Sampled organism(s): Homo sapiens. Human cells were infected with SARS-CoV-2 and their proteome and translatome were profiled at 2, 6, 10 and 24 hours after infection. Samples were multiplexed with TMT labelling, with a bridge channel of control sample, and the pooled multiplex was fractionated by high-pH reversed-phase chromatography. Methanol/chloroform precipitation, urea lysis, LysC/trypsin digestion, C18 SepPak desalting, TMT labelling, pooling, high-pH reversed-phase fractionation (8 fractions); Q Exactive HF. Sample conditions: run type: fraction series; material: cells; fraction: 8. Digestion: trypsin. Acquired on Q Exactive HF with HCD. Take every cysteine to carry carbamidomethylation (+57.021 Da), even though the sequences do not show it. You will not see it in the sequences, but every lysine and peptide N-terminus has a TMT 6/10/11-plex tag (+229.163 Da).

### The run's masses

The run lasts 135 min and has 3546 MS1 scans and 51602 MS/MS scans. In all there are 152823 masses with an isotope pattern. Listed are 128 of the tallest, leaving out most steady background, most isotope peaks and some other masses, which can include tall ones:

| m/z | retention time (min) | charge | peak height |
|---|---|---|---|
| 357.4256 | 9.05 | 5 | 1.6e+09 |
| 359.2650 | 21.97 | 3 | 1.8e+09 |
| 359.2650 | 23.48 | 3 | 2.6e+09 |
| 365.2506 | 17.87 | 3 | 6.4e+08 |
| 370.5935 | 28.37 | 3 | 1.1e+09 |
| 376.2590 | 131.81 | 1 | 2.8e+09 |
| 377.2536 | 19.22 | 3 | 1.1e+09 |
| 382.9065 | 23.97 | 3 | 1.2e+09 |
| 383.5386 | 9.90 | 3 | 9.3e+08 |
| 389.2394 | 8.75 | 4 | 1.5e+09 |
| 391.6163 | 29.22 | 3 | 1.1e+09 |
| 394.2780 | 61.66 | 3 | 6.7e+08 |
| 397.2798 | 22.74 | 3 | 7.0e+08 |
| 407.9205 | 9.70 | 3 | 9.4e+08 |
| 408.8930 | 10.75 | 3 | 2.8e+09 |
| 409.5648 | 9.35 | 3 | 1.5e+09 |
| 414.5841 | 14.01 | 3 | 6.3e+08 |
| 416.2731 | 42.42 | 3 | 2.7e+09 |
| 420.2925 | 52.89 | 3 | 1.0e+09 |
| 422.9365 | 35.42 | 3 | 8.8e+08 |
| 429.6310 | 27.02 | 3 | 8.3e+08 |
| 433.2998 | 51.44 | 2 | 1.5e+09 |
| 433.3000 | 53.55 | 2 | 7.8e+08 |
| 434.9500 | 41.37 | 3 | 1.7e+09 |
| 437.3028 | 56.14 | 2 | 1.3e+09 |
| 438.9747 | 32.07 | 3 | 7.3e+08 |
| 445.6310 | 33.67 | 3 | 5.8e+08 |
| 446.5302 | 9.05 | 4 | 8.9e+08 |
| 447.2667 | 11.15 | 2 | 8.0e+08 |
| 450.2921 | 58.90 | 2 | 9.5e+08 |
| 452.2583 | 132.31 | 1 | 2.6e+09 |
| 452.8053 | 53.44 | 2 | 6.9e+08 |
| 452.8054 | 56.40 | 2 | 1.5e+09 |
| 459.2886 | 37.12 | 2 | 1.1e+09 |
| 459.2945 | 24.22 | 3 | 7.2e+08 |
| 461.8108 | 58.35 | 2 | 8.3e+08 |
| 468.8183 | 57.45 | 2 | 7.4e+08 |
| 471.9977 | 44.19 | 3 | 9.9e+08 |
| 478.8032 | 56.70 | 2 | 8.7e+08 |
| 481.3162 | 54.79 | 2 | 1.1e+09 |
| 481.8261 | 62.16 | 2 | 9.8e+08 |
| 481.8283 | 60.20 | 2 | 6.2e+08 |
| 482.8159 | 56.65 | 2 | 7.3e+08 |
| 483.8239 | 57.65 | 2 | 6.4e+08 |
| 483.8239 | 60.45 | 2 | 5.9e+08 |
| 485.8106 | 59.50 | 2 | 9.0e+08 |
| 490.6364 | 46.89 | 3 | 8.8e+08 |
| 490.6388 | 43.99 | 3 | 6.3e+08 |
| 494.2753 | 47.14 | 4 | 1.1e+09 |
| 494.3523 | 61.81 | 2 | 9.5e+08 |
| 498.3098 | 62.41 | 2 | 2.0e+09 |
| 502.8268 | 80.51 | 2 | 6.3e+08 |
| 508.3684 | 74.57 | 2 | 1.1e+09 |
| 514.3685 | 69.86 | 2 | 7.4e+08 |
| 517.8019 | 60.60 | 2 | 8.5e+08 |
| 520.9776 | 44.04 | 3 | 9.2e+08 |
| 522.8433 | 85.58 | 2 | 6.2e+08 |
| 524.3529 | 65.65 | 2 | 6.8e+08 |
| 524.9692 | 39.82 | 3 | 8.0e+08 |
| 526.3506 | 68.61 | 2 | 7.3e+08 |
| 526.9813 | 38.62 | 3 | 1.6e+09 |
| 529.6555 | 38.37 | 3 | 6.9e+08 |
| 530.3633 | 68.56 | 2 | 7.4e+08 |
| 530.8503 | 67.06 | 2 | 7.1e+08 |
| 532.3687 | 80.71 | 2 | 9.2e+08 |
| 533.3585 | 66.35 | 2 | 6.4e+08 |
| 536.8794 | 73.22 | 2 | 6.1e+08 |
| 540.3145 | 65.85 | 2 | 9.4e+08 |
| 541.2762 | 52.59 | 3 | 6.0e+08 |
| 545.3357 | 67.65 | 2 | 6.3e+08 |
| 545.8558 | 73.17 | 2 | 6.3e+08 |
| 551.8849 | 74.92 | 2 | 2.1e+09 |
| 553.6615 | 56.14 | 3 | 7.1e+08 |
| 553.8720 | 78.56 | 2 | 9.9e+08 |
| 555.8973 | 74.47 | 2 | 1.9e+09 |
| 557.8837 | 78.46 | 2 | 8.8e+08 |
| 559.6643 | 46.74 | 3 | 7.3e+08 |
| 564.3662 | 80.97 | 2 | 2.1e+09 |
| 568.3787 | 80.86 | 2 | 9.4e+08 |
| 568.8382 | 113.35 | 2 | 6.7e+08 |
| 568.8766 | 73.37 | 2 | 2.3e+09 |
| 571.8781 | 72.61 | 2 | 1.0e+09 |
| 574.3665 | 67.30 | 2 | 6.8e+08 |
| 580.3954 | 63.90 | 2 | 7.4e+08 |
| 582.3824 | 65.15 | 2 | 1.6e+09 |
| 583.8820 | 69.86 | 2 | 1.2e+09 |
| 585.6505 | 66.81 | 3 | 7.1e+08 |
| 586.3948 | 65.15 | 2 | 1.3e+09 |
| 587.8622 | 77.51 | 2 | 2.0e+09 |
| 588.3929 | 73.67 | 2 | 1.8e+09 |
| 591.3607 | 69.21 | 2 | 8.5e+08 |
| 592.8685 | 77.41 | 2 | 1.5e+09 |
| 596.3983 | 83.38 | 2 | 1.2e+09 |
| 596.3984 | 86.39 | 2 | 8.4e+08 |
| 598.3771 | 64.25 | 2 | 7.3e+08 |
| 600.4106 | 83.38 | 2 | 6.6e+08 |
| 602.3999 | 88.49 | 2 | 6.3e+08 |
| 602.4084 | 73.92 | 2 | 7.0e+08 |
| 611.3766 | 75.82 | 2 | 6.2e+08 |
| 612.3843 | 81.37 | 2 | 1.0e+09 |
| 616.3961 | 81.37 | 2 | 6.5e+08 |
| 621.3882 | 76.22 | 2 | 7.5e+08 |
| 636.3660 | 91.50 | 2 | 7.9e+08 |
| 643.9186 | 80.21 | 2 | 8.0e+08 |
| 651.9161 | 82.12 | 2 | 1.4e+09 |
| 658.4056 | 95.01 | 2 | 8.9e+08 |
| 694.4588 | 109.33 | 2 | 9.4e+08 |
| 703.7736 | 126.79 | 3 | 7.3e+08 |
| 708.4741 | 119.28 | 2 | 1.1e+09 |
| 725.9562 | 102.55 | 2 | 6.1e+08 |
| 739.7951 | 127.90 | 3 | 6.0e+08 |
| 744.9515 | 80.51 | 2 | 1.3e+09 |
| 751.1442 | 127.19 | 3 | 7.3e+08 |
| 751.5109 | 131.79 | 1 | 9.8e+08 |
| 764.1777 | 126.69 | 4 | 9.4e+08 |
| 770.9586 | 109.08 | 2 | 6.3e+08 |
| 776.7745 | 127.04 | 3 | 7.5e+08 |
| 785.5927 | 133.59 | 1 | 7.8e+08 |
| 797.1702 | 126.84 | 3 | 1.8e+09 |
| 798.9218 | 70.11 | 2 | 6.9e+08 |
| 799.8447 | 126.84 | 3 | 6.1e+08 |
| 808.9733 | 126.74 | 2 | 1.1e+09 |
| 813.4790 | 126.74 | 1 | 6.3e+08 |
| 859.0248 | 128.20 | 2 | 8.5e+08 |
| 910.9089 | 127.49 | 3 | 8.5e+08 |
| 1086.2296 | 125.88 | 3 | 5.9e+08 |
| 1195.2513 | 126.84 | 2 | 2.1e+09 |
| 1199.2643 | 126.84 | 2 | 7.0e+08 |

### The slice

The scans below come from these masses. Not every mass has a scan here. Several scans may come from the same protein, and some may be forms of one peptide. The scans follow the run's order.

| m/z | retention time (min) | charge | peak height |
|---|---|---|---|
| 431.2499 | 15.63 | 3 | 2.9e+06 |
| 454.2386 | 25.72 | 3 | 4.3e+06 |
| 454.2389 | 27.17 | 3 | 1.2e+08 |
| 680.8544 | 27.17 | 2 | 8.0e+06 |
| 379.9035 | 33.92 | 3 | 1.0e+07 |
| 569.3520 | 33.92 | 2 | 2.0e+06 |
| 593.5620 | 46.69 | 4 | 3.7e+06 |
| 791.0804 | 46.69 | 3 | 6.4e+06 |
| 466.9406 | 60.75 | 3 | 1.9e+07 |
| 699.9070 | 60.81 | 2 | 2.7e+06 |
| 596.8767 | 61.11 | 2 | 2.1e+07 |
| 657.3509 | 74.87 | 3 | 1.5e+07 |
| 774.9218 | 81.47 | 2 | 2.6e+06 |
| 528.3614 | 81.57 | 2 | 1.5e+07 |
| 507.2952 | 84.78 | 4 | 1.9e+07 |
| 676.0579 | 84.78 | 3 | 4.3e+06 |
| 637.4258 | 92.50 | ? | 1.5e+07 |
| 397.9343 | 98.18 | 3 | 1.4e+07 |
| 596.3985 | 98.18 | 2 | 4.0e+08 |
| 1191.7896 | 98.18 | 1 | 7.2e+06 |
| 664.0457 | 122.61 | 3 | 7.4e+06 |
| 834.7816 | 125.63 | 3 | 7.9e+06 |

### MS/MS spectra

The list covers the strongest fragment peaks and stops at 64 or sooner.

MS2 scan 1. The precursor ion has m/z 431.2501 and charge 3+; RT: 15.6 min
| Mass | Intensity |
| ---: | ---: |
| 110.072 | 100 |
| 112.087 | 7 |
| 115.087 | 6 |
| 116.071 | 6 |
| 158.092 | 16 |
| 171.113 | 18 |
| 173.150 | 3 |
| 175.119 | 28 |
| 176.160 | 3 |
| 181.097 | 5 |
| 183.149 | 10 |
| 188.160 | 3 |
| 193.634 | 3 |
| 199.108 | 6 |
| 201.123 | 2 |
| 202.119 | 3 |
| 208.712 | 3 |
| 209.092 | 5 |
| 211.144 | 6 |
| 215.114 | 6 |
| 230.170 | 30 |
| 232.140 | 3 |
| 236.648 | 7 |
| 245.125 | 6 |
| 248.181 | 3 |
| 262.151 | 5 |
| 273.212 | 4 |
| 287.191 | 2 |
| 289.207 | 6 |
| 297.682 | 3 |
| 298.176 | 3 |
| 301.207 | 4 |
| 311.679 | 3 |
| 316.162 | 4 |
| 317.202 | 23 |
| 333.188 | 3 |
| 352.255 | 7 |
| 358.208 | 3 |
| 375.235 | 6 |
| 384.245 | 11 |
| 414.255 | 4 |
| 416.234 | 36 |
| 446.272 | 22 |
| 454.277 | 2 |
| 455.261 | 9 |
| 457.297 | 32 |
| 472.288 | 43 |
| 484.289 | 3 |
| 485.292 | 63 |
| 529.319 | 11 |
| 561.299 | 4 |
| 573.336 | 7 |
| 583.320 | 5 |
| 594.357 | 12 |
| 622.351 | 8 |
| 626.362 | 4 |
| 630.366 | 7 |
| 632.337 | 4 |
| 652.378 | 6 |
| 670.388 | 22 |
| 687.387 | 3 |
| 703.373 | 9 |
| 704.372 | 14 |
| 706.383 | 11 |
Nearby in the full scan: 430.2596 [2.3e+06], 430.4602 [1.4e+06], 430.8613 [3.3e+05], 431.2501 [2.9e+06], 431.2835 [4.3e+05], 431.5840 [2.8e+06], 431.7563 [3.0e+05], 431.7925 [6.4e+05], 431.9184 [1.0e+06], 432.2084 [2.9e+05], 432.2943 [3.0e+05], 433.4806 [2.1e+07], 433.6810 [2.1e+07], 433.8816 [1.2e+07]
Suggested sequence: SPAHPTPLSR (confidence 99%)
From: Metal transporter CNNM4 (CNNM4, Q6P4Q7)
Identified fragments: H immonium 110.072 | R-NH3 immonium 112.087 | y1-NH3 158.092 | int(PT-CO) 171.113 | y1 175.119 | int(PT-H2O) 181.097 | int(PL-CO) 183.149 | int(PT) 199.108 | int(LS) 201.123 | int(PL) 211.144 | whole tag 230.170 | y4²⁺ 236.648 | y2-NH3 245.125 | y2 262.151 | a1 289.207 | int(PLS) 298.176 | b4²⁺ 311.679 | b1 317.202 | y3-NH3 358.208 | y3 375.235 | b2 414.255 | y4-H2O 454.277 | y4-NH3 455.261 | a3 457.297 | y4 472.288 | b3 485.292 | y5 573.336 | a4 594.357 | b4 622.351 | y6-H2O 652.378 | y6 670.388

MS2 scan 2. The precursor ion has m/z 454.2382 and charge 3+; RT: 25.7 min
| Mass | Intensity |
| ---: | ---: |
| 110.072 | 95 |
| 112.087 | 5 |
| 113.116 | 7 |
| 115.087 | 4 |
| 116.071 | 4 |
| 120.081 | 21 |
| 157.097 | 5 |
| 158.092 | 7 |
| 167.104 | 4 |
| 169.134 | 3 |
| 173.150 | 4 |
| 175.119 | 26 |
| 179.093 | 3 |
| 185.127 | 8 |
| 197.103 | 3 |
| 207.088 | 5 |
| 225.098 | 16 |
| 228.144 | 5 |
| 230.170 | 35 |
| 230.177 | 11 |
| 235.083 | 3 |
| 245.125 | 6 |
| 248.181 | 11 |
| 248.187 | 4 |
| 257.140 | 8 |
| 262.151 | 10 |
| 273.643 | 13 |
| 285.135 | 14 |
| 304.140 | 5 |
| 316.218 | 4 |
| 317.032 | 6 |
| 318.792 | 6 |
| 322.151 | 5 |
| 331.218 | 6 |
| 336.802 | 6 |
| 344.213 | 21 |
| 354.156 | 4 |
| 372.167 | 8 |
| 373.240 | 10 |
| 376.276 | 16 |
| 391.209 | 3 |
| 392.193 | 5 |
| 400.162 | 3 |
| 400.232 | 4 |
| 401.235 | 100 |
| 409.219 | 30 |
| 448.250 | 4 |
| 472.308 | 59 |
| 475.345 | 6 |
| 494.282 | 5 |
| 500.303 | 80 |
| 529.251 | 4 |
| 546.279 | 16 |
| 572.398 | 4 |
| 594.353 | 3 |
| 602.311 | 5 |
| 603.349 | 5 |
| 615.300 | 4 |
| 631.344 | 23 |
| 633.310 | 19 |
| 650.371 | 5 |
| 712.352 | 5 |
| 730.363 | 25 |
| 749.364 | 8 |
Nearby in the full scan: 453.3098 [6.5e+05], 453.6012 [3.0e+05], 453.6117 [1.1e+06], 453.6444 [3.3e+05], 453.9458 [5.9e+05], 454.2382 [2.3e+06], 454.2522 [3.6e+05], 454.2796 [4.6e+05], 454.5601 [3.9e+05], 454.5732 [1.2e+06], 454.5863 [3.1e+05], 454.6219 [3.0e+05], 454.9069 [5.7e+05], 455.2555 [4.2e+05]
Suggested sequence: NGVMPSHFSR (confidence 99%)
From: Small ribosomal subunit protein eS19 (RPS19, P39019)
Identified fragments: H immonium 110.072 | R-NH3 immonium 112.087 | F immonium 120.081 | int(GV) 157.097 | y1-NH3 158.092 | y1 175.119 | int(SH-CO) 197.103 | int(SH-H2O) 207.088 | int(SH) 225.098 | whole tag 230.170 | y2-NH3 245.125 | int(HF-CO) 257.140 | y2 262.151 | y4²⁺ 273.643 | int(HF) 285.135 | int(PSH-H2O) 304.140 | a1 316.218 | int(PSH) 322.151 | b1 344.213 | int(SHF-H2O) 354.156 | int(SHF) 372.167 | a2 373.240 | y3-H2O 391.209 | y3-NH3 392.193 | b2 401.235 | y3 409.219 | a3 472.308 | b3 500.303 | y4-NH3 529.251 | y4 546.279 | a4 603.349 | y5-H2O 615.300 | b4 631.344 | y5 633.310 | y6-H2O 712.352 | y6 730.363

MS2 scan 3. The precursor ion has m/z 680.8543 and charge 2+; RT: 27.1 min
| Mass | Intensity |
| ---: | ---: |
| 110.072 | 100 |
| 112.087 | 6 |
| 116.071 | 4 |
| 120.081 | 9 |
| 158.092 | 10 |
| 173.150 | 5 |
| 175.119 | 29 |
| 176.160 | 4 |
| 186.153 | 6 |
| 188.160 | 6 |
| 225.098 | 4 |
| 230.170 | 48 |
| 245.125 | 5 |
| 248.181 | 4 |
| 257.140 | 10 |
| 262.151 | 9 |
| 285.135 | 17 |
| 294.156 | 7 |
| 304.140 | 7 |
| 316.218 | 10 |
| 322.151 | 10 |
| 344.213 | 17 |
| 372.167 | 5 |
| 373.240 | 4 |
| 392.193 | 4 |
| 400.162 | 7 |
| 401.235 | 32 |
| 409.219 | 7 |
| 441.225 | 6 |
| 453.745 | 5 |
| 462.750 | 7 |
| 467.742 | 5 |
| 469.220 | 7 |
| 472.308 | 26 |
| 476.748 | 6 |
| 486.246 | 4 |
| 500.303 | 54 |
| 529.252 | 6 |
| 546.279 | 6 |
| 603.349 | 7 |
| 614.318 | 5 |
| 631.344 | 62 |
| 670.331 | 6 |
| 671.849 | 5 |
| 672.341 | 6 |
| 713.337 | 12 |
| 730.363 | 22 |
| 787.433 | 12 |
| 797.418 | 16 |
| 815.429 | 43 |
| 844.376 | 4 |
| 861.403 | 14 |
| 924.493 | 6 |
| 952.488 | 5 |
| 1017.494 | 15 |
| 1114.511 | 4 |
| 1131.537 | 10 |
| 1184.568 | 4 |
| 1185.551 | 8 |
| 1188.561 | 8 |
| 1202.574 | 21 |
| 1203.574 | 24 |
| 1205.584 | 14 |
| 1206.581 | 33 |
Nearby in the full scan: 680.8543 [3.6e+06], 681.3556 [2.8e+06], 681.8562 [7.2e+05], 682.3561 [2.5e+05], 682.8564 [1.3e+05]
Same neutral mass as scan 2, in a different charge state. Shared peaks include that scan's b2, b3, b4, y1, y2, y3, y4 and y6.
Suggested sequence: NGVMPSHFSR (confidence 99%)
From: Small ribosomal subunit protein eS19 (RPS19, P39019)
Identified fragments: H immonium 110.072 | R-NH3 immonium 112.087 | F immonium 120.081 | y1-NH3 158.092 | y1 175.119 | int(SH) 225.098 | whole tag 230.170 | y2-NH3 245.125 | int(HF-CO) 257.140 | y2 262.151 | int(HF) 285.135 | int(PSH-H2O) 304.140 | a1 316.218 | int(PSH) 322.151 | b1 344.213 | int(SHF) 372.167 | a2 373.240 | y3-NH3 392.193 | b2 401.235 | y3 409.219 | b7-H2O²⁺ 467.742 | int(PSHF) 469.220 | a3 472.308 | b7²⁺ 476.748 | b3 500.303 | y4-NH3 529.252 | y4 546.279 | a4 603.349 | b4-NH3 614.318 | b4 631.344 | parent-H2O²⁺ 671.849 | parent-NH3²⁺ 672.341 | y6-NH3 713.337 | y6 730.363 | a6 787.433 | b6-H2O 797.418 | b6 815.429 | y7-NH3 844.376 | y7 861.403 | a7 924.493 | b7 952.488 | y9 1017.494

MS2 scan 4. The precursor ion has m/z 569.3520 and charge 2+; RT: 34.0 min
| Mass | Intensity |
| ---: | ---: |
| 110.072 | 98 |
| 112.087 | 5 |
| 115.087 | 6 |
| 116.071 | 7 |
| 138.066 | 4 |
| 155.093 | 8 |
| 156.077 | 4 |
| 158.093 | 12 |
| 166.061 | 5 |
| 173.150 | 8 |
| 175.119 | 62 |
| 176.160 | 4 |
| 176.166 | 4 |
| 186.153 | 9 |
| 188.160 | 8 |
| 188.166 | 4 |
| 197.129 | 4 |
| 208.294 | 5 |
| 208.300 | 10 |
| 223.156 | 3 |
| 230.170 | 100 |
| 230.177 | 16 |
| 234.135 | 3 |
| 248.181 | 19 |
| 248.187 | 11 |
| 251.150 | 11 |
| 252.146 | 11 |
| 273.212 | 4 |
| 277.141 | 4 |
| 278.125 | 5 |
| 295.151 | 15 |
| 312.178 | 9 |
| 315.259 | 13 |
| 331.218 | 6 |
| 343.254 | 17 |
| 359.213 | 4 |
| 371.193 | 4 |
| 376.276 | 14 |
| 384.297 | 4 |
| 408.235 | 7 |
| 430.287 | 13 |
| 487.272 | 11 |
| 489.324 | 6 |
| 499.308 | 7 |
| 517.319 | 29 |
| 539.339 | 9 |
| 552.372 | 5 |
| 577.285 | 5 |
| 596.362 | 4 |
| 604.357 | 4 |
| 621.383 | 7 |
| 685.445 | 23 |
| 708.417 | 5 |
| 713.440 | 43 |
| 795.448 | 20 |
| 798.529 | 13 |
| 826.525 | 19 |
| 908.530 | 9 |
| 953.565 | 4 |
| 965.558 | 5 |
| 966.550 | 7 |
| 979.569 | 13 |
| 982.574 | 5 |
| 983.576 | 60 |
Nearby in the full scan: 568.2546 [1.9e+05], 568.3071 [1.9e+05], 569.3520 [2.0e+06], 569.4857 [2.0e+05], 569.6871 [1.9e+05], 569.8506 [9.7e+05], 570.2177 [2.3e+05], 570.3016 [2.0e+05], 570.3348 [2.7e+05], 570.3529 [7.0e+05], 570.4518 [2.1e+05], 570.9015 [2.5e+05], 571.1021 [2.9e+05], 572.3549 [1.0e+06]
Suggested sequence: LSSPVLHR (confidence 99%)
From: Drebrin (DBN1, Q16643)
Identified fragments: H immonium 110.072 | R-NH3 immonium 112.087 | y1-NH3 158.093 | y1 175.119 | int(PV) 197.129 | int(LH-CO) 223.156 | whole tag 230.170 | int(LH) 251.150 | y2-NH3 295.151 | y2 312.178 | a1 315.259 | b1 343.254 | int(SSPV) 371.193 | y3-NH3 408.235 | b2 430.287 | a3 489.324 | b3-H2O 499.308 | b3 517.319 | b4-H2O 596.362 | y5-NH3 604.357 | y5 621.383 | a5 685.445 | y6 708.417 | b5 713.440 | y7 795.448 | a6 798.529 | b6 826.525

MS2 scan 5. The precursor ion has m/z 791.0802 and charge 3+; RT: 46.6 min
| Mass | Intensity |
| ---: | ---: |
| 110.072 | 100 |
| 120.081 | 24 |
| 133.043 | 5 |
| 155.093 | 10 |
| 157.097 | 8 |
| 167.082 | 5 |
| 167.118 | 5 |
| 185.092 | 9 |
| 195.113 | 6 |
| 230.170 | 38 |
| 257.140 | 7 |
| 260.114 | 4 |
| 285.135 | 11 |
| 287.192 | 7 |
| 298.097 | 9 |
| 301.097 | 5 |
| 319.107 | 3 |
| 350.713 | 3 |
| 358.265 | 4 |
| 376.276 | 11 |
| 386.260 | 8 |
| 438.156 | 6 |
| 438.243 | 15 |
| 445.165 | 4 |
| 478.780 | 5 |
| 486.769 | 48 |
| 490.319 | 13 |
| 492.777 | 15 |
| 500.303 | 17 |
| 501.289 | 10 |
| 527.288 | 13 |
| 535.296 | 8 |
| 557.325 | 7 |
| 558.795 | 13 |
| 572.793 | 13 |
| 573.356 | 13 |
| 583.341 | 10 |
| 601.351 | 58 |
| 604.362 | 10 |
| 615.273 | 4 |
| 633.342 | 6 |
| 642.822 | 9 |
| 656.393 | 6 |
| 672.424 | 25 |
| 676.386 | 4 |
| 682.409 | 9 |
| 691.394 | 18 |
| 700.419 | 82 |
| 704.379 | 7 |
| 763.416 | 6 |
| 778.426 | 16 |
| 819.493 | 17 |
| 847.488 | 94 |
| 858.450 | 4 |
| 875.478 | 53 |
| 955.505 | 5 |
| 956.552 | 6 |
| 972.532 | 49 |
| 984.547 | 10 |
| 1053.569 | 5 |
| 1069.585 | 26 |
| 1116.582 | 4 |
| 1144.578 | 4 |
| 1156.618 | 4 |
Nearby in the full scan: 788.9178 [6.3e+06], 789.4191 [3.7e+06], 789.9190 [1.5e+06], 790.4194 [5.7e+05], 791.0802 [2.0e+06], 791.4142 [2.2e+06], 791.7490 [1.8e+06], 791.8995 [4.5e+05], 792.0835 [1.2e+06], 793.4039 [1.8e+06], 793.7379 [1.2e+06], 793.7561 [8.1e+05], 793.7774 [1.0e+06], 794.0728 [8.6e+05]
Suggested sequence: GVNTVFHCASPPPSSNNK (confidence 99%)
From: Sterol-4-alpha-carboxylate 3-dehydrogenase, decarboxylating (NSDHL, Q15738)
Identified fragments: H immonium 110.072 | F immonium 120.081 | C(cam) immonium 133.043 | int(SP-CO) 157.097 | int(SP-H2O) 167.082 | int(PP-CO) 167.118 | int(SP) 185.092 | int(PP) 195.113 | whole tag 230.170 | int(FH-CO) 257.140 | int(FH) 285.135 | b1 287.192 | int(HC) 298.097 | int(CAS-H2O) 301.097 | int(CAS) 319.107 | a2 358.265 | y1 376.276 | b2 386.260 | y6²⁺ 438.243 | int(FHC) 445.165 | y7²⁺ 486.769 | y2 490.319 | b7²⁺ 492.777 | b3 500.303 | y8²⁺ 535.296 | b8²⁺ 572.793 | a4 573.356 | b4-H2O 583.341 | b4 601.351 | y3 604.362 | b10-H2O²⁺ 642.822 | a5 672.424 | b5-H2O 682.409 | y4 691.394 | b5 700.419 | y5 778.426 | a6 819.493 | b6 847.488 | y6-NH3 858.450 | y6 875.478 | y7-NH3 955.505 | a7 956.552 | y7 972.532 | b7 984.547 | y8 1069.585 | a8 1116.582 | b8 1144.578 | y9 1156.618

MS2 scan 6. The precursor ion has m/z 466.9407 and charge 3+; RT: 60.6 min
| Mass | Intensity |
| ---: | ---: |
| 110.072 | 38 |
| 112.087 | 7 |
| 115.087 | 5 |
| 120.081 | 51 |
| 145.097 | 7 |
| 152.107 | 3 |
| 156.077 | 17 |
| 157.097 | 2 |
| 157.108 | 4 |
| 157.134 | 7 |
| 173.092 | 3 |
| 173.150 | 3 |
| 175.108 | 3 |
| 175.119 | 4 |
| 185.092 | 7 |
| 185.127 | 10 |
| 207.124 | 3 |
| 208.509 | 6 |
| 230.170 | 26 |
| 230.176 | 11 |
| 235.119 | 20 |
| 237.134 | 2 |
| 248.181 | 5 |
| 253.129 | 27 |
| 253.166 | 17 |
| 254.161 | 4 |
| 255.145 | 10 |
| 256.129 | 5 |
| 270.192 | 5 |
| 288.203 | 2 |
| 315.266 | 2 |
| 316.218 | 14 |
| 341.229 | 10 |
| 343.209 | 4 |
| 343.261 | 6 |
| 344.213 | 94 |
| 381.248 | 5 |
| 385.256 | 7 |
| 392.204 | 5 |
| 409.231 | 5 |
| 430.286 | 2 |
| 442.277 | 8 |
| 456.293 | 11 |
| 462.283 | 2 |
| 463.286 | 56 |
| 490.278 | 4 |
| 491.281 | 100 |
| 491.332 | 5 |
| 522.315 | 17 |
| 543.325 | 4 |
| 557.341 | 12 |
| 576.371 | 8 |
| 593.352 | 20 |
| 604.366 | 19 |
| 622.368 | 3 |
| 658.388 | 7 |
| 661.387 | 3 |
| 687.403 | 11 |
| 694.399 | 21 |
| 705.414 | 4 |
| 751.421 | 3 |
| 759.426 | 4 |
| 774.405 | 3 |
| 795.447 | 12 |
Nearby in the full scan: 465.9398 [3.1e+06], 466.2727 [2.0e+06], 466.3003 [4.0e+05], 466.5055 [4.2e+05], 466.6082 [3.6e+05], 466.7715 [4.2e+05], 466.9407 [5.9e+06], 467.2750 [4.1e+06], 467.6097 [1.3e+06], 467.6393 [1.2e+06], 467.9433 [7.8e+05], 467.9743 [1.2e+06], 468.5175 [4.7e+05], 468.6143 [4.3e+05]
Suggested sequence: NFLTTAIRPH (confidence 99%)
From: Sterol-4-alpha-carboxylate 3-dehydrogenase, decarboxylating (NSDHL, Q15738)
Identified fragments: H immonium 110.072 | R-NH3 immonium 112.087 | F immonium 120.081 | int(TA-CO) 145.097 | y1 156.077 | int(AI-CO) 157.134 | int(TA) 173.092 | int(AI) 185.127 | whole tag 230.170 | y2-H2O 235.119 | y2 253.129 | int(RP) 254.161 | int(IR) 270.192 | a1 316.218 | int(AIR) 341.229 | b1 344.213 | y3-NH3 392.204 | y3 409.231 | int(TAIR) 442.277 | a2 463.286 | b2 491.281 | y4 522.315 | a3 576.371 | y5 593.352 | b3 604.366 | b9²⁺ 622.368 | b4-H2O 687.403 | y6 694.399 | b4 705.414 | y7 795.447

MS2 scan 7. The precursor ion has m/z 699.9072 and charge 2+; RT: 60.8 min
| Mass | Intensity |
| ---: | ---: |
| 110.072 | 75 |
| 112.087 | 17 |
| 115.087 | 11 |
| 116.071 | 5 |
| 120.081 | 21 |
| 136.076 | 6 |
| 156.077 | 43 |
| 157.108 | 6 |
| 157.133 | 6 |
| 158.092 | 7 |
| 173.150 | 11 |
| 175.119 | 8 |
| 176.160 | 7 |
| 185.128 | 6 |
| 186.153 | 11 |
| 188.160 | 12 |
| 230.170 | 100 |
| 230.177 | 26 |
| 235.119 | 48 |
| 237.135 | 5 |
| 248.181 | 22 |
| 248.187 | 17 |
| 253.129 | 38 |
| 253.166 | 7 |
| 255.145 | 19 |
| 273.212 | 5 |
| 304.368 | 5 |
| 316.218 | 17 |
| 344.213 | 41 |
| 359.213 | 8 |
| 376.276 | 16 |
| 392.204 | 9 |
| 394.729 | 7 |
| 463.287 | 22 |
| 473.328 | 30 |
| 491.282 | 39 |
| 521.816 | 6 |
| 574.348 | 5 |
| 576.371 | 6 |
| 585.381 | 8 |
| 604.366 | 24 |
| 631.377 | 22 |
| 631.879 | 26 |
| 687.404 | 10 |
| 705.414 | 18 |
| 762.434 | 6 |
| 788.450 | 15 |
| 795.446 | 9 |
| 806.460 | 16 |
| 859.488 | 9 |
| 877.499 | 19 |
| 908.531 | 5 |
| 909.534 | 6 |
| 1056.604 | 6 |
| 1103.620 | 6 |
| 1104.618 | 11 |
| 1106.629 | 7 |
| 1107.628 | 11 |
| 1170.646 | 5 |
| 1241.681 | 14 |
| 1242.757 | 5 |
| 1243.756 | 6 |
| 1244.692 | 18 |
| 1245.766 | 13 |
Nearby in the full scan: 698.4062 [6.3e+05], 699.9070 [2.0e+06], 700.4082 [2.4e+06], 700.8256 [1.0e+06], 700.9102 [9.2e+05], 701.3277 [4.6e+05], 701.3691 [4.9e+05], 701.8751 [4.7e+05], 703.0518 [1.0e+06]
The same neutral mass as scan 6, at another charge and at about the same time. The peaks in common include that scan's b1, b2, b3, b4, y1, y2 and y7.
Suggested sequence: NFLTTAIRPH (confidence 99%)
From: Sterol-4-alpha-carboxylate 3-dehydrogenase, decarboxylating (NSDHL, Q15738)
Identified fragments: H immonium 110.072 | R-NH3 immonium 112.087 | F immonium 120.081 | y1 156.077 | int(AI-CO) 157.133 | int(AI) 185.128 | whole tag 230.170 | y2-H2O 235.119 | y2 253.129 | a1 316.218 | b1 344.213 | y3-NH3 392.204 | a2 463.287 | b2 491.282 | a3 576.371 | b3 604.366 | b4-H2O 687.404 | b4 705.414 | b5-H2O 788.450 | y7 795.446 | b5 806.460 | b6-H2O 859.488 | b6 877.499 | y8 908.531 | y8 iso1 909.534

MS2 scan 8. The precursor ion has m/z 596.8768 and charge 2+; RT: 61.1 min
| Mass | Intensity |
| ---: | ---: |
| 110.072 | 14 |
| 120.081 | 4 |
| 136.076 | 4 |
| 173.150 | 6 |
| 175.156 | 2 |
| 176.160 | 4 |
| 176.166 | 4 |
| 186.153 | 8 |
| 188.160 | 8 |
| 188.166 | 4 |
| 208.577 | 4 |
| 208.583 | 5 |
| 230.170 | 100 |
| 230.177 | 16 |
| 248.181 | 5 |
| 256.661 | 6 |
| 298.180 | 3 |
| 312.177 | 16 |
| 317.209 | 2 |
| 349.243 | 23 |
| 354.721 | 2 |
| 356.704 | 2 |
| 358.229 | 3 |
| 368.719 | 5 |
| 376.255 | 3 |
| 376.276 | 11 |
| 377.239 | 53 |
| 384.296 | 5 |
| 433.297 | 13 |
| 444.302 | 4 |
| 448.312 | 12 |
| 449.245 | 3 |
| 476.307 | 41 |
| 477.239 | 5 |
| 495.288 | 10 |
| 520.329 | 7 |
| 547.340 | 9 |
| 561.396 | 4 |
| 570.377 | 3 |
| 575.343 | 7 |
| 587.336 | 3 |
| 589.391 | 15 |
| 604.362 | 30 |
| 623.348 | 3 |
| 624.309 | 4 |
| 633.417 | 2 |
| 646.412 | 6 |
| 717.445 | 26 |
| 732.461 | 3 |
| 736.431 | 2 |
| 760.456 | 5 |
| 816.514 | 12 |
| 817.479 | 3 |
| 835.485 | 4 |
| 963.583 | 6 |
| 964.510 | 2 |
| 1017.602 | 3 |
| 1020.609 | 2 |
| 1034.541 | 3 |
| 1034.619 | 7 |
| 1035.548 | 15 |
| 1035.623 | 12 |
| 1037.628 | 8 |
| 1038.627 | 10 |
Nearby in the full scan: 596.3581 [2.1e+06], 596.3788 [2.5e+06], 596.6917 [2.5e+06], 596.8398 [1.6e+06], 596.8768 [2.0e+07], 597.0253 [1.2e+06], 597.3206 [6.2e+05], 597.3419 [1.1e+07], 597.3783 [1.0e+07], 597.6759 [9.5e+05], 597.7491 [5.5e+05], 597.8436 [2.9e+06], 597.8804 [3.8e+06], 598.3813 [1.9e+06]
Suggested sequence: FVIGNGK (confidence 90%)
From: Sterol-4-alpha-carboxylate 3-dehydrogenase, decarboxylating (NSDHL, Q15738)
Identified fragments: F immonium 120.081 | whole tag 230.170 | a1 349.243 | y1 376.276 | b1 377.239 | y2 433.297 | a2 448.312 | b2 476.307 | y3 547.340 | a3 561.396 | y4-NH3 587.336 | b3 589.391 | y4 604.362 | b4 646.412 | y5 717.445 | a5 732.461 | b5 760.456 | y6 816.514 | b6 817.479
Looks chimeric with: QHQLYVGVLGSK (3+), giving b2 495.288 | y3 520.329 | b3 623.348 | y4 633.417 | b4 736.431

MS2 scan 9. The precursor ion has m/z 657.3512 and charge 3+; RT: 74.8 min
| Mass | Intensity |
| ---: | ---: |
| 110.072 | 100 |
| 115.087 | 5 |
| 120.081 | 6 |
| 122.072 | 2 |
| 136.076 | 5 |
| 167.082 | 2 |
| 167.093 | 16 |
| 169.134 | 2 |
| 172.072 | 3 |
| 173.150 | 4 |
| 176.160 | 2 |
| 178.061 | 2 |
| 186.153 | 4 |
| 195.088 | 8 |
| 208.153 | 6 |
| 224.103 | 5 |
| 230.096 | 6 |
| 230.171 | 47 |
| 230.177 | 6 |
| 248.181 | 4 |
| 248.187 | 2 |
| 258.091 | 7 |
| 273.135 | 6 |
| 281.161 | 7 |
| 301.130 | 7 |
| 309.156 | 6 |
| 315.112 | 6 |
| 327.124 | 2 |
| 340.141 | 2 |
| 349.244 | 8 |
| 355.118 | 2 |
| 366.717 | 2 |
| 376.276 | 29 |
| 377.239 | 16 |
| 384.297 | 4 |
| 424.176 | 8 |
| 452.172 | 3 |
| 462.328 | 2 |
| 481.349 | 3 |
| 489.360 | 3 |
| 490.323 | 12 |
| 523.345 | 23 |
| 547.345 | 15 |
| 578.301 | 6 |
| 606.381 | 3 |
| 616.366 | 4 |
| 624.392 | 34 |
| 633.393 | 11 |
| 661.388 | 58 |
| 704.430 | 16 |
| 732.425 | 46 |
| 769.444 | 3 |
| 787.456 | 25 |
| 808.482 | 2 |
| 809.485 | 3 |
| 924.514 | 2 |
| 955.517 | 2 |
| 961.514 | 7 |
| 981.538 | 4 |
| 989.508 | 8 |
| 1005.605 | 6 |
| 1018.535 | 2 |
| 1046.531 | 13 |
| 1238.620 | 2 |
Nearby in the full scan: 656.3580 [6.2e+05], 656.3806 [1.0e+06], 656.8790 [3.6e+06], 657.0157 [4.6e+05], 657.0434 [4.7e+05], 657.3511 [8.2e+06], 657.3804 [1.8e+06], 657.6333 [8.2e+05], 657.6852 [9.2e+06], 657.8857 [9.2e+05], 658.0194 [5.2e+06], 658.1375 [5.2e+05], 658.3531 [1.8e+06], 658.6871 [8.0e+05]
Suggested sequence: FLGNAPCGHYTFK (confidence 99%)
From: Large ribosomal subunit protein mL46 (MRPL46, Q9H2W6)
Identified fragments: H immonium 110.072 | F immonium 120.081 | Y immonium 136.076 | int(GH-CO) 167.093 | int(GN) 172.072 | int(GH) 195.088 | int(PC-CO) 230.096 | whole tag 230.171 | int(PC) 258.091 | int(HY-CO) 273.135 | int(HY) 301.130 | int(PCG) 315.112 | a1 349.244 | int(CGH) 355.118 | y1 376.276 | b1 377.239 | int(PCGH) 452.172 | a2 462.328 | b2 490.323 | y2 523.345 | b3 547.345 | y3-H2O 606.381 | y3 624.392 | a4 633.393 | b4 661.388 | a5 704.430 | b5 732.425 | y4-H2O 769.444 | y4 787.456 | y5 924.514 | a7 961.514 | y6 981.538 | b7 989.508 | a8 1018.535 | b8 1046.531 | y8 1238.620

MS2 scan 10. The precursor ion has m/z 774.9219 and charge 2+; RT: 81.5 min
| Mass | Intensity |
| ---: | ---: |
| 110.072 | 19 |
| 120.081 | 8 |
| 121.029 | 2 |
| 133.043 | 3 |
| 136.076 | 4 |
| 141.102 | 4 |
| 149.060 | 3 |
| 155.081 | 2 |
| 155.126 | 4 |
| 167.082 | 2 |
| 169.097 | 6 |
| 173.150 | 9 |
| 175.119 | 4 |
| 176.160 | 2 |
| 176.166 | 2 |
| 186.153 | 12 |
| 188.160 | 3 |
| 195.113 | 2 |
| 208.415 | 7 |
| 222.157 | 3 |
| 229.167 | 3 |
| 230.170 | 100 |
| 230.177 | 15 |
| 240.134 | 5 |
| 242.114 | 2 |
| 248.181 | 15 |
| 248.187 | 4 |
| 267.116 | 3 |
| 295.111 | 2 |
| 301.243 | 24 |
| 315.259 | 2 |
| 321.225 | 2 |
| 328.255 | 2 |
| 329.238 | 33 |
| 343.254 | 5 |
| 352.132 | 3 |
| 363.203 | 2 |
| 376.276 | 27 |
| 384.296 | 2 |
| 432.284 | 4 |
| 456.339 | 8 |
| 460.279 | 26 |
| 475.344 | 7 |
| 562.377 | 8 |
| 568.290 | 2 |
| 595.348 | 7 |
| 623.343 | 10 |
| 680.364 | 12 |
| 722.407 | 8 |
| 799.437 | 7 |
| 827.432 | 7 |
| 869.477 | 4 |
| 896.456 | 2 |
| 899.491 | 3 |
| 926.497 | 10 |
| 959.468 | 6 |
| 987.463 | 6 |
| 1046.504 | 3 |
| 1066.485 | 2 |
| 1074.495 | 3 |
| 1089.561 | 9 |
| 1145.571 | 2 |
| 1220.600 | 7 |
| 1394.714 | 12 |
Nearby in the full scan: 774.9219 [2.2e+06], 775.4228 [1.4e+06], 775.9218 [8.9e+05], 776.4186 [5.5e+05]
Suggested sequence: VMYGFCSVK (confidence 99%)
From: Drebrin (DBN1, Q16643)
Identified fragments: F immonium 120.081 | C(cam) immonium 133.043 | Y immonium 136.076 | whole tag 230.170 | int(MY-CO) 267.116 | int(MY) 295.111 | a1 301.243 | b1 329.238 | int(MYG) 352.132 | y1 376.276 | a2 432.284 | b2 460.279 | y2 475.344 | y3 562.377 | a3 595.348 | b3 623.343 | b4 680.364 | y4 722.407 | a5 799.437 | b5 827.432 | y5 869.477 | y6 926.497 | a6 959.468 | b6 987.463 | a7 1046.504 | b7 1074.495 | y7 1089.561 | y8 1220.600

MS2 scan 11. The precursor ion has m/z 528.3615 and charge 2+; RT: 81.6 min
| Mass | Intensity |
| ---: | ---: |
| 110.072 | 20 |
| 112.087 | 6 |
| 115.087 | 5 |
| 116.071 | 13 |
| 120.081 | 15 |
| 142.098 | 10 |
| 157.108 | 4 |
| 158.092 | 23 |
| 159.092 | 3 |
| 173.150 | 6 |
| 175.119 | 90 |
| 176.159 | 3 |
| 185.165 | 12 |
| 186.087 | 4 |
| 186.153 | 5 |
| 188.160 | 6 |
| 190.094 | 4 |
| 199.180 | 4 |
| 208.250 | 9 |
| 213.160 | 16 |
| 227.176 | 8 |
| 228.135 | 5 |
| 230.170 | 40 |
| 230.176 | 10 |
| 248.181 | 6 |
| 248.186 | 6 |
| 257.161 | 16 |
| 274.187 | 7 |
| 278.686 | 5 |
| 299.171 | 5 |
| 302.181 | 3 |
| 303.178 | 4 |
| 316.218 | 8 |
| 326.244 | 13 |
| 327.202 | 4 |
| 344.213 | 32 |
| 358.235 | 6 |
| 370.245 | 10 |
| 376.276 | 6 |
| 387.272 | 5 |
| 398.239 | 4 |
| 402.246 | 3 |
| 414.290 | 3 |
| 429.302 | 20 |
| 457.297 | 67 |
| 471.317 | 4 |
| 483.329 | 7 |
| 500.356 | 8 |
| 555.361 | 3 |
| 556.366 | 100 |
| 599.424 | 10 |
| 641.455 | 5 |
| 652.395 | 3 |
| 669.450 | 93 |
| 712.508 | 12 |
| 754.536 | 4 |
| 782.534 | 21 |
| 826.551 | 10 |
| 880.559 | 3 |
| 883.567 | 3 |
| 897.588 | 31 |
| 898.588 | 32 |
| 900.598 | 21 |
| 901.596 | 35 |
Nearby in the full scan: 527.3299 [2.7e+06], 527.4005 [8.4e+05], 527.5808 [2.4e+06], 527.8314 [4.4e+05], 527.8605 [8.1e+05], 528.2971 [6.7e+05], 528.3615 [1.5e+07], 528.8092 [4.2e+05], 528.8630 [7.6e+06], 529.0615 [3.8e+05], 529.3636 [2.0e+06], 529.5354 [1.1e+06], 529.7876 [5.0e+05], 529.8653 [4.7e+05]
Suggested sequence: NLVLLVR (confidence 99%)
From: Large ribosomal subunit protein mL46 (MRPL46, Q9H2W6)
Identified fragments: R-NH3 immonium 112.087 | y1-H2O 157.108 | y1-NH3 158.092 | y1 175.119 | int(LV-CO) 185.165 | int(LL-CO) 199.180 | int(LV) 213.160 | int(LL) 227.176 | whole tag 230.170 | y2-NH3 257.161 | y2 274.187 | a1 316.218 | int(LVL) 326.244 | b1 344.213 | y3-NH3 370.245 | y3 387.272 | a2 429.302 | b2 457.297 | y4-NH3 483.329 | y4 500.356 | b3 556.366 | y5 599.424 | a4 641.455 | b4 669.450 | y6 712.508 | a5 754.536 | b5 782.534

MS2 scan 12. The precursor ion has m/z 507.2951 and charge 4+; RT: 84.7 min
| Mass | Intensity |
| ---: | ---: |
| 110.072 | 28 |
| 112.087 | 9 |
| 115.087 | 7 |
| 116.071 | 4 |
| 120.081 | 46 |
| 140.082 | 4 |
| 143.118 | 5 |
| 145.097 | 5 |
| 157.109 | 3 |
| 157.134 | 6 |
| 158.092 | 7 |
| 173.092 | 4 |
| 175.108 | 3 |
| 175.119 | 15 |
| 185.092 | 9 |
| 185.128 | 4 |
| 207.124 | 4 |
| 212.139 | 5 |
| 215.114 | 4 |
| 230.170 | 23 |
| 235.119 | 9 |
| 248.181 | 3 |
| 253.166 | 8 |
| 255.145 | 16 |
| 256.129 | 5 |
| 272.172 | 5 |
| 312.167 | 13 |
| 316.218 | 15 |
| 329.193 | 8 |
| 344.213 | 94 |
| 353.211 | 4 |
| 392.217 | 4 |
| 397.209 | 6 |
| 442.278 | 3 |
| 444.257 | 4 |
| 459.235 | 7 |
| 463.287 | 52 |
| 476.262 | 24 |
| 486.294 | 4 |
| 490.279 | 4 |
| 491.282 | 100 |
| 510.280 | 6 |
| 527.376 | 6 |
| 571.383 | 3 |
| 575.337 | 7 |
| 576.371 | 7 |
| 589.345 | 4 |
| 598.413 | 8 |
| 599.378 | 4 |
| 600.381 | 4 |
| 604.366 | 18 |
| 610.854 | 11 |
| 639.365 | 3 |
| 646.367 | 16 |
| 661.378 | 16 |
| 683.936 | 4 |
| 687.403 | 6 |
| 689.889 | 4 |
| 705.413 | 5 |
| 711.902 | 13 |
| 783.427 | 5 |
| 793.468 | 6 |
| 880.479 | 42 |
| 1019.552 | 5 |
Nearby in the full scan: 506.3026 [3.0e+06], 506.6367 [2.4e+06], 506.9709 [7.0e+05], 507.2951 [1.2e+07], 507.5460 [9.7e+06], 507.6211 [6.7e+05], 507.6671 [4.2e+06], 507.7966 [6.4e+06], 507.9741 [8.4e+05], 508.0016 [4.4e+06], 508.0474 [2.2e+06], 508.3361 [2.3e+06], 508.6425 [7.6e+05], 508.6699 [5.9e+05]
Relative to scan 6, this peptide measures about 627.35 Da heavier. The peaks in common include scan 6's b1, b2, b3 and b4. Shifted by that mass: that scan's y1 to 783.427 (y7 here), y2 to 880.479 (y8 here).
Suggested sequence: NFLTTAIRPHGIFGPR (confidence 99%)
From: Sterol-4-alpha-carboxylate 3-dehydrogenase, decarboxylating (NSDHL, Q15738)
Identified fragments: H immonium 110.072 | R-NH3 immonium 112.087 | F immonium 120.081 | int(TA-CO) 145.097 | y1-H2O 157.109 | int(AI-CO) 157.134 | y1-NH3 158.092 | int(TA) 173.092 | y1 175.119 | int(AI) 185.128 | int(PH-CO) 207.124 | whole tag 230.170 | int(PH) 235.119 | y2-NH3 255.145 | y2 272.172 | y3-NH3 312.167 | a1 316.218 | y3 329.193 | b1 344.213 | y7²⁺ 392.217 | int(TAIR) 442.278 | y4-NH3 459.235 | a2 463.287 | y4 476.262 | b2 491.282 | y9-NH3²⁺ 510.280 | y10²⁺ 575.337 | a3 576.371 | y5 589.345 | b3 604.366 | y11²⁺ 610.854 | y6 646.367 | y12²⁺ 661.378 | b4-H2O 687.403 | b4 705.413 | y13²⁺ 711.902 | y7 783.427 | y8 880.479 | y9-NH3 1019.552

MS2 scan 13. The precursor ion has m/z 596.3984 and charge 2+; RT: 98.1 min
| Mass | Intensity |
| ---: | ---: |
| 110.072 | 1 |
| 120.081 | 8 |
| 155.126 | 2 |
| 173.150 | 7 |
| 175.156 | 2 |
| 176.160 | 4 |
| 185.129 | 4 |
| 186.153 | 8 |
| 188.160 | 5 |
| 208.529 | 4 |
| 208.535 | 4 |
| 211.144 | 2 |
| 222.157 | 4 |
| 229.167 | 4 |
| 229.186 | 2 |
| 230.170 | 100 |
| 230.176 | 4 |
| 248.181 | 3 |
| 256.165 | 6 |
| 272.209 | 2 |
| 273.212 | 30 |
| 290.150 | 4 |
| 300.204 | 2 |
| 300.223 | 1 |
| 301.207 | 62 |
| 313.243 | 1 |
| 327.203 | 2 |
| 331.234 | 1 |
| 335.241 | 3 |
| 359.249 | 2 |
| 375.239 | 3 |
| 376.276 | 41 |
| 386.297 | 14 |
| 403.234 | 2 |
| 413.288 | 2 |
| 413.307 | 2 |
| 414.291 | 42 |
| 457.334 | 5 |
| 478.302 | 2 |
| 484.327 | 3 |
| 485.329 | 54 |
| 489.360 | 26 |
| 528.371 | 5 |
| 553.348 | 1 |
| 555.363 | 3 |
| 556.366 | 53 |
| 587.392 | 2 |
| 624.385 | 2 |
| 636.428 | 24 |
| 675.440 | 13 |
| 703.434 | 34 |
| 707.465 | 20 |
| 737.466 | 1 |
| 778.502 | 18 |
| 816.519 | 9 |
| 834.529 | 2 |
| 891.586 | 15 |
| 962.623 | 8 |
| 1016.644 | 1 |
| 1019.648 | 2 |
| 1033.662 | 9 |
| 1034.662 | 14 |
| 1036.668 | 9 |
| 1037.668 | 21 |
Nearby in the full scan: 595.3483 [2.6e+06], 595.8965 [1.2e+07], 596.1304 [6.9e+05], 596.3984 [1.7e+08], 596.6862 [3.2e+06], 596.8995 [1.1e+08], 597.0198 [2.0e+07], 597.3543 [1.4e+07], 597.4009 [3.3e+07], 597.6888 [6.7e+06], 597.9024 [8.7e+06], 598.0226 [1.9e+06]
Suggested sequence: ALAAFLK (confidence 99%)
From: Small ribosomal subunit protein eS19 (RPS19, P39019)
Identified fragments: F immonium 120.081 | int(LA) 185.129 | whole tag 230.170 | int(LAA) 256.165 | a1 273.212 | int(AAF) 290.150 | b1 301.207 | y1-NH3 359.249 | y1 376.276 | a2 386.297 | int(LAAF) 403.234 | b2 414.291 | a3 457.334 | b3 485.329 | y2 489.360 | a4 528.371 | b4 556.366 | parent-H2O²⁺ 587.392 | y3 636.428 | a5 675.440 | b5 703.434 | y4 707.465 | y5 778.502 | b6 816.519 | y6 891.586

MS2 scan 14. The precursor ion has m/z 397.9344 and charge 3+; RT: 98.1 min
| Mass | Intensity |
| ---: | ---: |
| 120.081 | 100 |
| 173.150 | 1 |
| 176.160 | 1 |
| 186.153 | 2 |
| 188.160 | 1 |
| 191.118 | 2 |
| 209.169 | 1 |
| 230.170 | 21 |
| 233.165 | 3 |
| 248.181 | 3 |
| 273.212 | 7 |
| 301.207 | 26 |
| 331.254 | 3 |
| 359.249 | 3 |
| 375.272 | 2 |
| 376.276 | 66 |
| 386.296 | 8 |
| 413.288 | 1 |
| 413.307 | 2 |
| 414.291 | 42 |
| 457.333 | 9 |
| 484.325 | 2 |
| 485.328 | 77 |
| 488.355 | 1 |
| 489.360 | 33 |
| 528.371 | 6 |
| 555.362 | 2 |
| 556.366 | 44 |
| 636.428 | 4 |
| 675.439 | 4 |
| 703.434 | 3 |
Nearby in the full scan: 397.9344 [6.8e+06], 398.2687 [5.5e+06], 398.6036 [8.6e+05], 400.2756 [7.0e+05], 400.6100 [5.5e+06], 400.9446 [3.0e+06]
The same neutral mass as scan 13, at another charge and at about the same time. The peaks in common include scan 13's b1, b2, b3, b4, b5, y1, y2 and y3.
Suggested sequence: ALAAFLK (confidence 99%)
From: Small ribosomal subunit protein eS19 (RPS19, P39019)
Identified fragments: F immonium 120.081 | whole tag 230.170 | a1 273.212 | b1 301.207 | y1-NH3 359.249 | y1 376.276 | a2 386.296 | b2 414.291 | a3 457.333 | b3 485.328 | y2 489.360 | a4 528.371 | b4 556.366 | y3 636.428 | a5 675.439 | b5 703.434

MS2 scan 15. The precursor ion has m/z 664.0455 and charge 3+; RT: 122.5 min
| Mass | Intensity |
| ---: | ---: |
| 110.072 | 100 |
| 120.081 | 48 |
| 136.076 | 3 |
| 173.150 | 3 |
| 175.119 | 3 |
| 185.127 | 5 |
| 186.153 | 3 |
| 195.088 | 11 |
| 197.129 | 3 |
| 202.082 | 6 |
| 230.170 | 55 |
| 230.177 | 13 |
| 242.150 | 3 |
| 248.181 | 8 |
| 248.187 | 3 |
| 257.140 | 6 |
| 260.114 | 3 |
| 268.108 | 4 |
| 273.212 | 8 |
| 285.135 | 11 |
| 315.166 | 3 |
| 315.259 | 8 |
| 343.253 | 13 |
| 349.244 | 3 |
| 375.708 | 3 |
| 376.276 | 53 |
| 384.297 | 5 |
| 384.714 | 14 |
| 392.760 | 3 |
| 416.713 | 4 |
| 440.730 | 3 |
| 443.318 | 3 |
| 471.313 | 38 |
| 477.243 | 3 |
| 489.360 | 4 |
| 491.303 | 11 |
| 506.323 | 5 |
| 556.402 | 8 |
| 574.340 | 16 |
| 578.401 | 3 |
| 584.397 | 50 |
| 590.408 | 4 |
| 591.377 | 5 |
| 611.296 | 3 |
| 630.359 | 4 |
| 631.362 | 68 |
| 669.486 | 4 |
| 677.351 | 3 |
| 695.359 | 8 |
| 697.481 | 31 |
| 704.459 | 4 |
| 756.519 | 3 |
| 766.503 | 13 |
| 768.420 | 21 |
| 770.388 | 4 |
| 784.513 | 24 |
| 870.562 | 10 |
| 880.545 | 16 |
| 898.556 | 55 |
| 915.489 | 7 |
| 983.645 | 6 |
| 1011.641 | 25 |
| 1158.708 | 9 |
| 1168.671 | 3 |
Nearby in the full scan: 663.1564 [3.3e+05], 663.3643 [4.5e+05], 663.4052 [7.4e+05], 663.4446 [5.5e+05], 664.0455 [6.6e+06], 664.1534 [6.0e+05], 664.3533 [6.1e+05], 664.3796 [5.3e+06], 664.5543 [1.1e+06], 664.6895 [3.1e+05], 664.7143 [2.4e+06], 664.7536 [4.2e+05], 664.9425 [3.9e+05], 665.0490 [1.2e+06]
Suggested sequence: LQLLSNLFHGM[Oxidation]DK (confidence 99%)
From: Eukaryotic translation initiation factor 3 subunit M (EIF3M, Q7L2H7)
Identified fragments: H immonium 110.072 | F immonium 120.081 | int(HG) 195.088 | int(SN) 202.082 | whole tag 230.170 | int(QL) 242.150 | int(FH-CO) 257.140 | int(FH) 285.135 | int(LSN) 315.166 | a1 315.259 | b1 343.253 | y1 376.276 | y5-CH4SO²⁺ 384.714 | y5²⁺ 416.713 | a2 443.318 | b2 471.313 | y2 491.303 | a3 556.402 | y3-CH4SO 574.340 | b3 584.397 | y4-CH4SO 631.362 | a4 669.486 | y4-H2O 677.351 | y4 695.359 | b4 697.481 | a5 756.519 | b5-H2O 766.503 | y5-CH4SO 768.420 | b5 784.513 | a6 870.562 | b6-H2O 880.545 | b6 898.556 | y6-CH4SO 915.489 | a7 983.645 | b7 1011.641 | b8 1158.708

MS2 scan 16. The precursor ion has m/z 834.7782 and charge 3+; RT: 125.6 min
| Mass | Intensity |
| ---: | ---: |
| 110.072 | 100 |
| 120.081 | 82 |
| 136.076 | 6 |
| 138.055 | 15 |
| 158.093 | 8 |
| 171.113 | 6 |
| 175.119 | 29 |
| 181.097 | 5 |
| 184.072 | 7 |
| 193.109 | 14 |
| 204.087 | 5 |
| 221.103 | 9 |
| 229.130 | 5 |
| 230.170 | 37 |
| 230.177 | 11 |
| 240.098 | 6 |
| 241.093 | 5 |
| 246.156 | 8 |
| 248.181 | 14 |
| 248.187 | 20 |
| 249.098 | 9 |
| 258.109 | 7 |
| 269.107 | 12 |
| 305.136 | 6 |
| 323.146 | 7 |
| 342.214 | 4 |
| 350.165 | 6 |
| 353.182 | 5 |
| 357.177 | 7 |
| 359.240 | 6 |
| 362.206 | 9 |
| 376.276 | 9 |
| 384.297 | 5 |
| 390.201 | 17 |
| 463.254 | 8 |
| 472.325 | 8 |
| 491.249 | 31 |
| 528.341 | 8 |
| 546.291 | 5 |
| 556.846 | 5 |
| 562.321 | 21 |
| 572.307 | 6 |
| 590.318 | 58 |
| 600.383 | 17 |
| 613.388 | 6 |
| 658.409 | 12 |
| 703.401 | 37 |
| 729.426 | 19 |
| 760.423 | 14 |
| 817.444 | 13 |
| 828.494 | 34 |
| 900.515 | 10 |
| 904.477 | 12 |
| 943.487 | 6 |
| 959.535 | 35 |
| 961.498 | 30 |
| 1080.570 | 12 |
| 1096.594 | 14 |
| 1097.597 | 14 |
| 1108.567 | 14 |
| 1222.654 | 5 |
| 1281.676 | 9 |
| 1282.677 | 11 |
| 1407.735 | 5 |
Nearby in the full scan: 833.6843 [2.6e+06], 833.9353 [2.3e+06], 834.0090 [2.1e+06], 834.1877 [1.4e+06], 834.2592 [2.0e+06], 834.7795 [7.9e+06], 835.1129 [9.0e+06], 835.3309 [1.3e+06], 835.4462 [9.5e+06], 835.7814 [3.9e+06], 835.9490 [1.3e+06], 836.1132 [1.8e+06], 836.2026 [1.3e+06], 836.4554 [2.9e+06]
Suggested sequence: CTVIGGSGFLGQHMVEQLLAR (confidence 99%)
From: Sterol-4-alpha-carboxylate 3-dehydrogenase, decarboxylating (NSDHL, Q15738)
Identified fragments: H immonium 110.072 | F immonium 120.081 | y1-NH3 158.093 | int(IG) 171.113 | y1 175.119 | y2-NH3 229.130 | whole tag 230.170 | int(EQ-H2O) 240.098 | y2 246.156 | int(EQ) 258.109 | int(HM) 269.107 | int(GQH) 323.146 | y3-NH3 342.214 | int(VEQ) 357.177 | y3 359.240 | a1 362.206 | b1 390.201 | a2 463.254 | y4 472.325 | b2 491.249 | a3 562.321 | b3-H2O 572.307 | b3 590.318 | y5 600.383 | b4 703.401 | y6 729.426 | b5 760.423 | b6 817.444 | y7 828.494 | b7 904.477 | b8-H2O 943.487 | y8 959.535 | b8 961.498 | a9 1080.570 | y9 1096.594 | y9 iso1 1097.597 | b9 1108.567 | y11 1281.676 | y11 iso1 1282.677

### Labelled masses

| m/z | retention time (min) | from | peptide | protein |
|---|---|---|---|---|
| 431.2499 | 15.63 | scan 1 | SPAHPTPLSR | CNNM4 |
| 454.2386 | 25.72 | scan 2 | NGVMPSHFSR | RPS19 |
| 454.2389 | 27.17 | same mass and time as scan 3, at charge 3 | NGVMPSHFSR | RPS19 |
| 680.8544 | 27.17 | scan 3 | NGVMPSHFSR | RPS19 |
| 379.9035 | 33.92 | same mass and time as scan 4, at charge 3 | LSSPVLHR | DBN1 |
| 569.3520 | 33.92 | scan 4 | LSSPVLHR | DBN1 |
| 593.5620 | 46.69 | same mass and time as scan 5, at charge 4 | GVNTVFHCASPPPSSNNK | NSDHL |
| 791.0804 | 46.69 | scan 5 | GVNTVFHCASPPPSSNNK | NSDHL |
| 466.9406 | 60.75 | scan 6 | NFLTTAIRPH | NSDHL |
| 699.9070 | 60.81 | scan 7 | NFLTTAIRPH | NSDHL |
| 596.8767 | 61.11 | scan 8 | FVIGNGK | NSDHL |
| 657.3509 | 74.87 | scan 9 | FLGNAPCGHYTFK | MRPL46 |
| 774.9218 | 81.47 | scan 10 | VMYGFCSVK | DBN1 |
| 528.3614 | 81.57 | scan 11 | NLVLLVR | MRPL46 |
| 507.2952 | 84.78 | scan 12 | NFLTTAIRPHGIFGPR | NSDHL |
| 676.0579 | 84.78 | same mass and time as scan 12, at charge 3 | NFLTTAIRPHGIFGPR | NSDHL |
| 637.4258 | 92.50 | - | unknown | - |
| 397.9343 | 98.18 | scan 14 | ALAAFLK | RPS19 |
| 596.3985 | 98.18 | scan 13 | ALAAFLK | RPS19 |
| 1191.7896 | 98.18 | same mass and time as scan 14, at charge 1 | ALAAFLK | RPS19 |
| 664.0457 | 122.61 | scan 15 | LQLLSNLFHGM[Oxidation]DK | EIF3M |
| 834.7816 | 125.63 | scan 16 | CTVIGGSGFLGQHMVEQLLAR | NSDHL |

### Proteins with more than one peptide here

- Scans 2, 3, 13 and 14: 2 peptides of Small ribosomal subunit protein eS19 (RPS19, P39019). These scans cover residues 17-23 and 85-94 of its 145 residues.
- Scans 4 and 10: 2 peptides of Drebrin (DBN1, Q16643). These scans cover residues 63-71 and 140-147 of its 649 residues.
- Scans 5, 6, 7, 8, 12 and 16: 5 peptides of Sterol-4-alpha-carboxylate 3-dehydrogenase, decarboxylating (NSDHL, Q15738). These scans cover residues 40-60, 97-114, 192-207 and 226-232 of its 373 residues.
- Scans 9 and 11: 2 peptides of Large ribosomal subunit protein mL46 (MRPL46, Q9H2W6). These scans cover residues 156-162 and 204-216 of its 279 residues.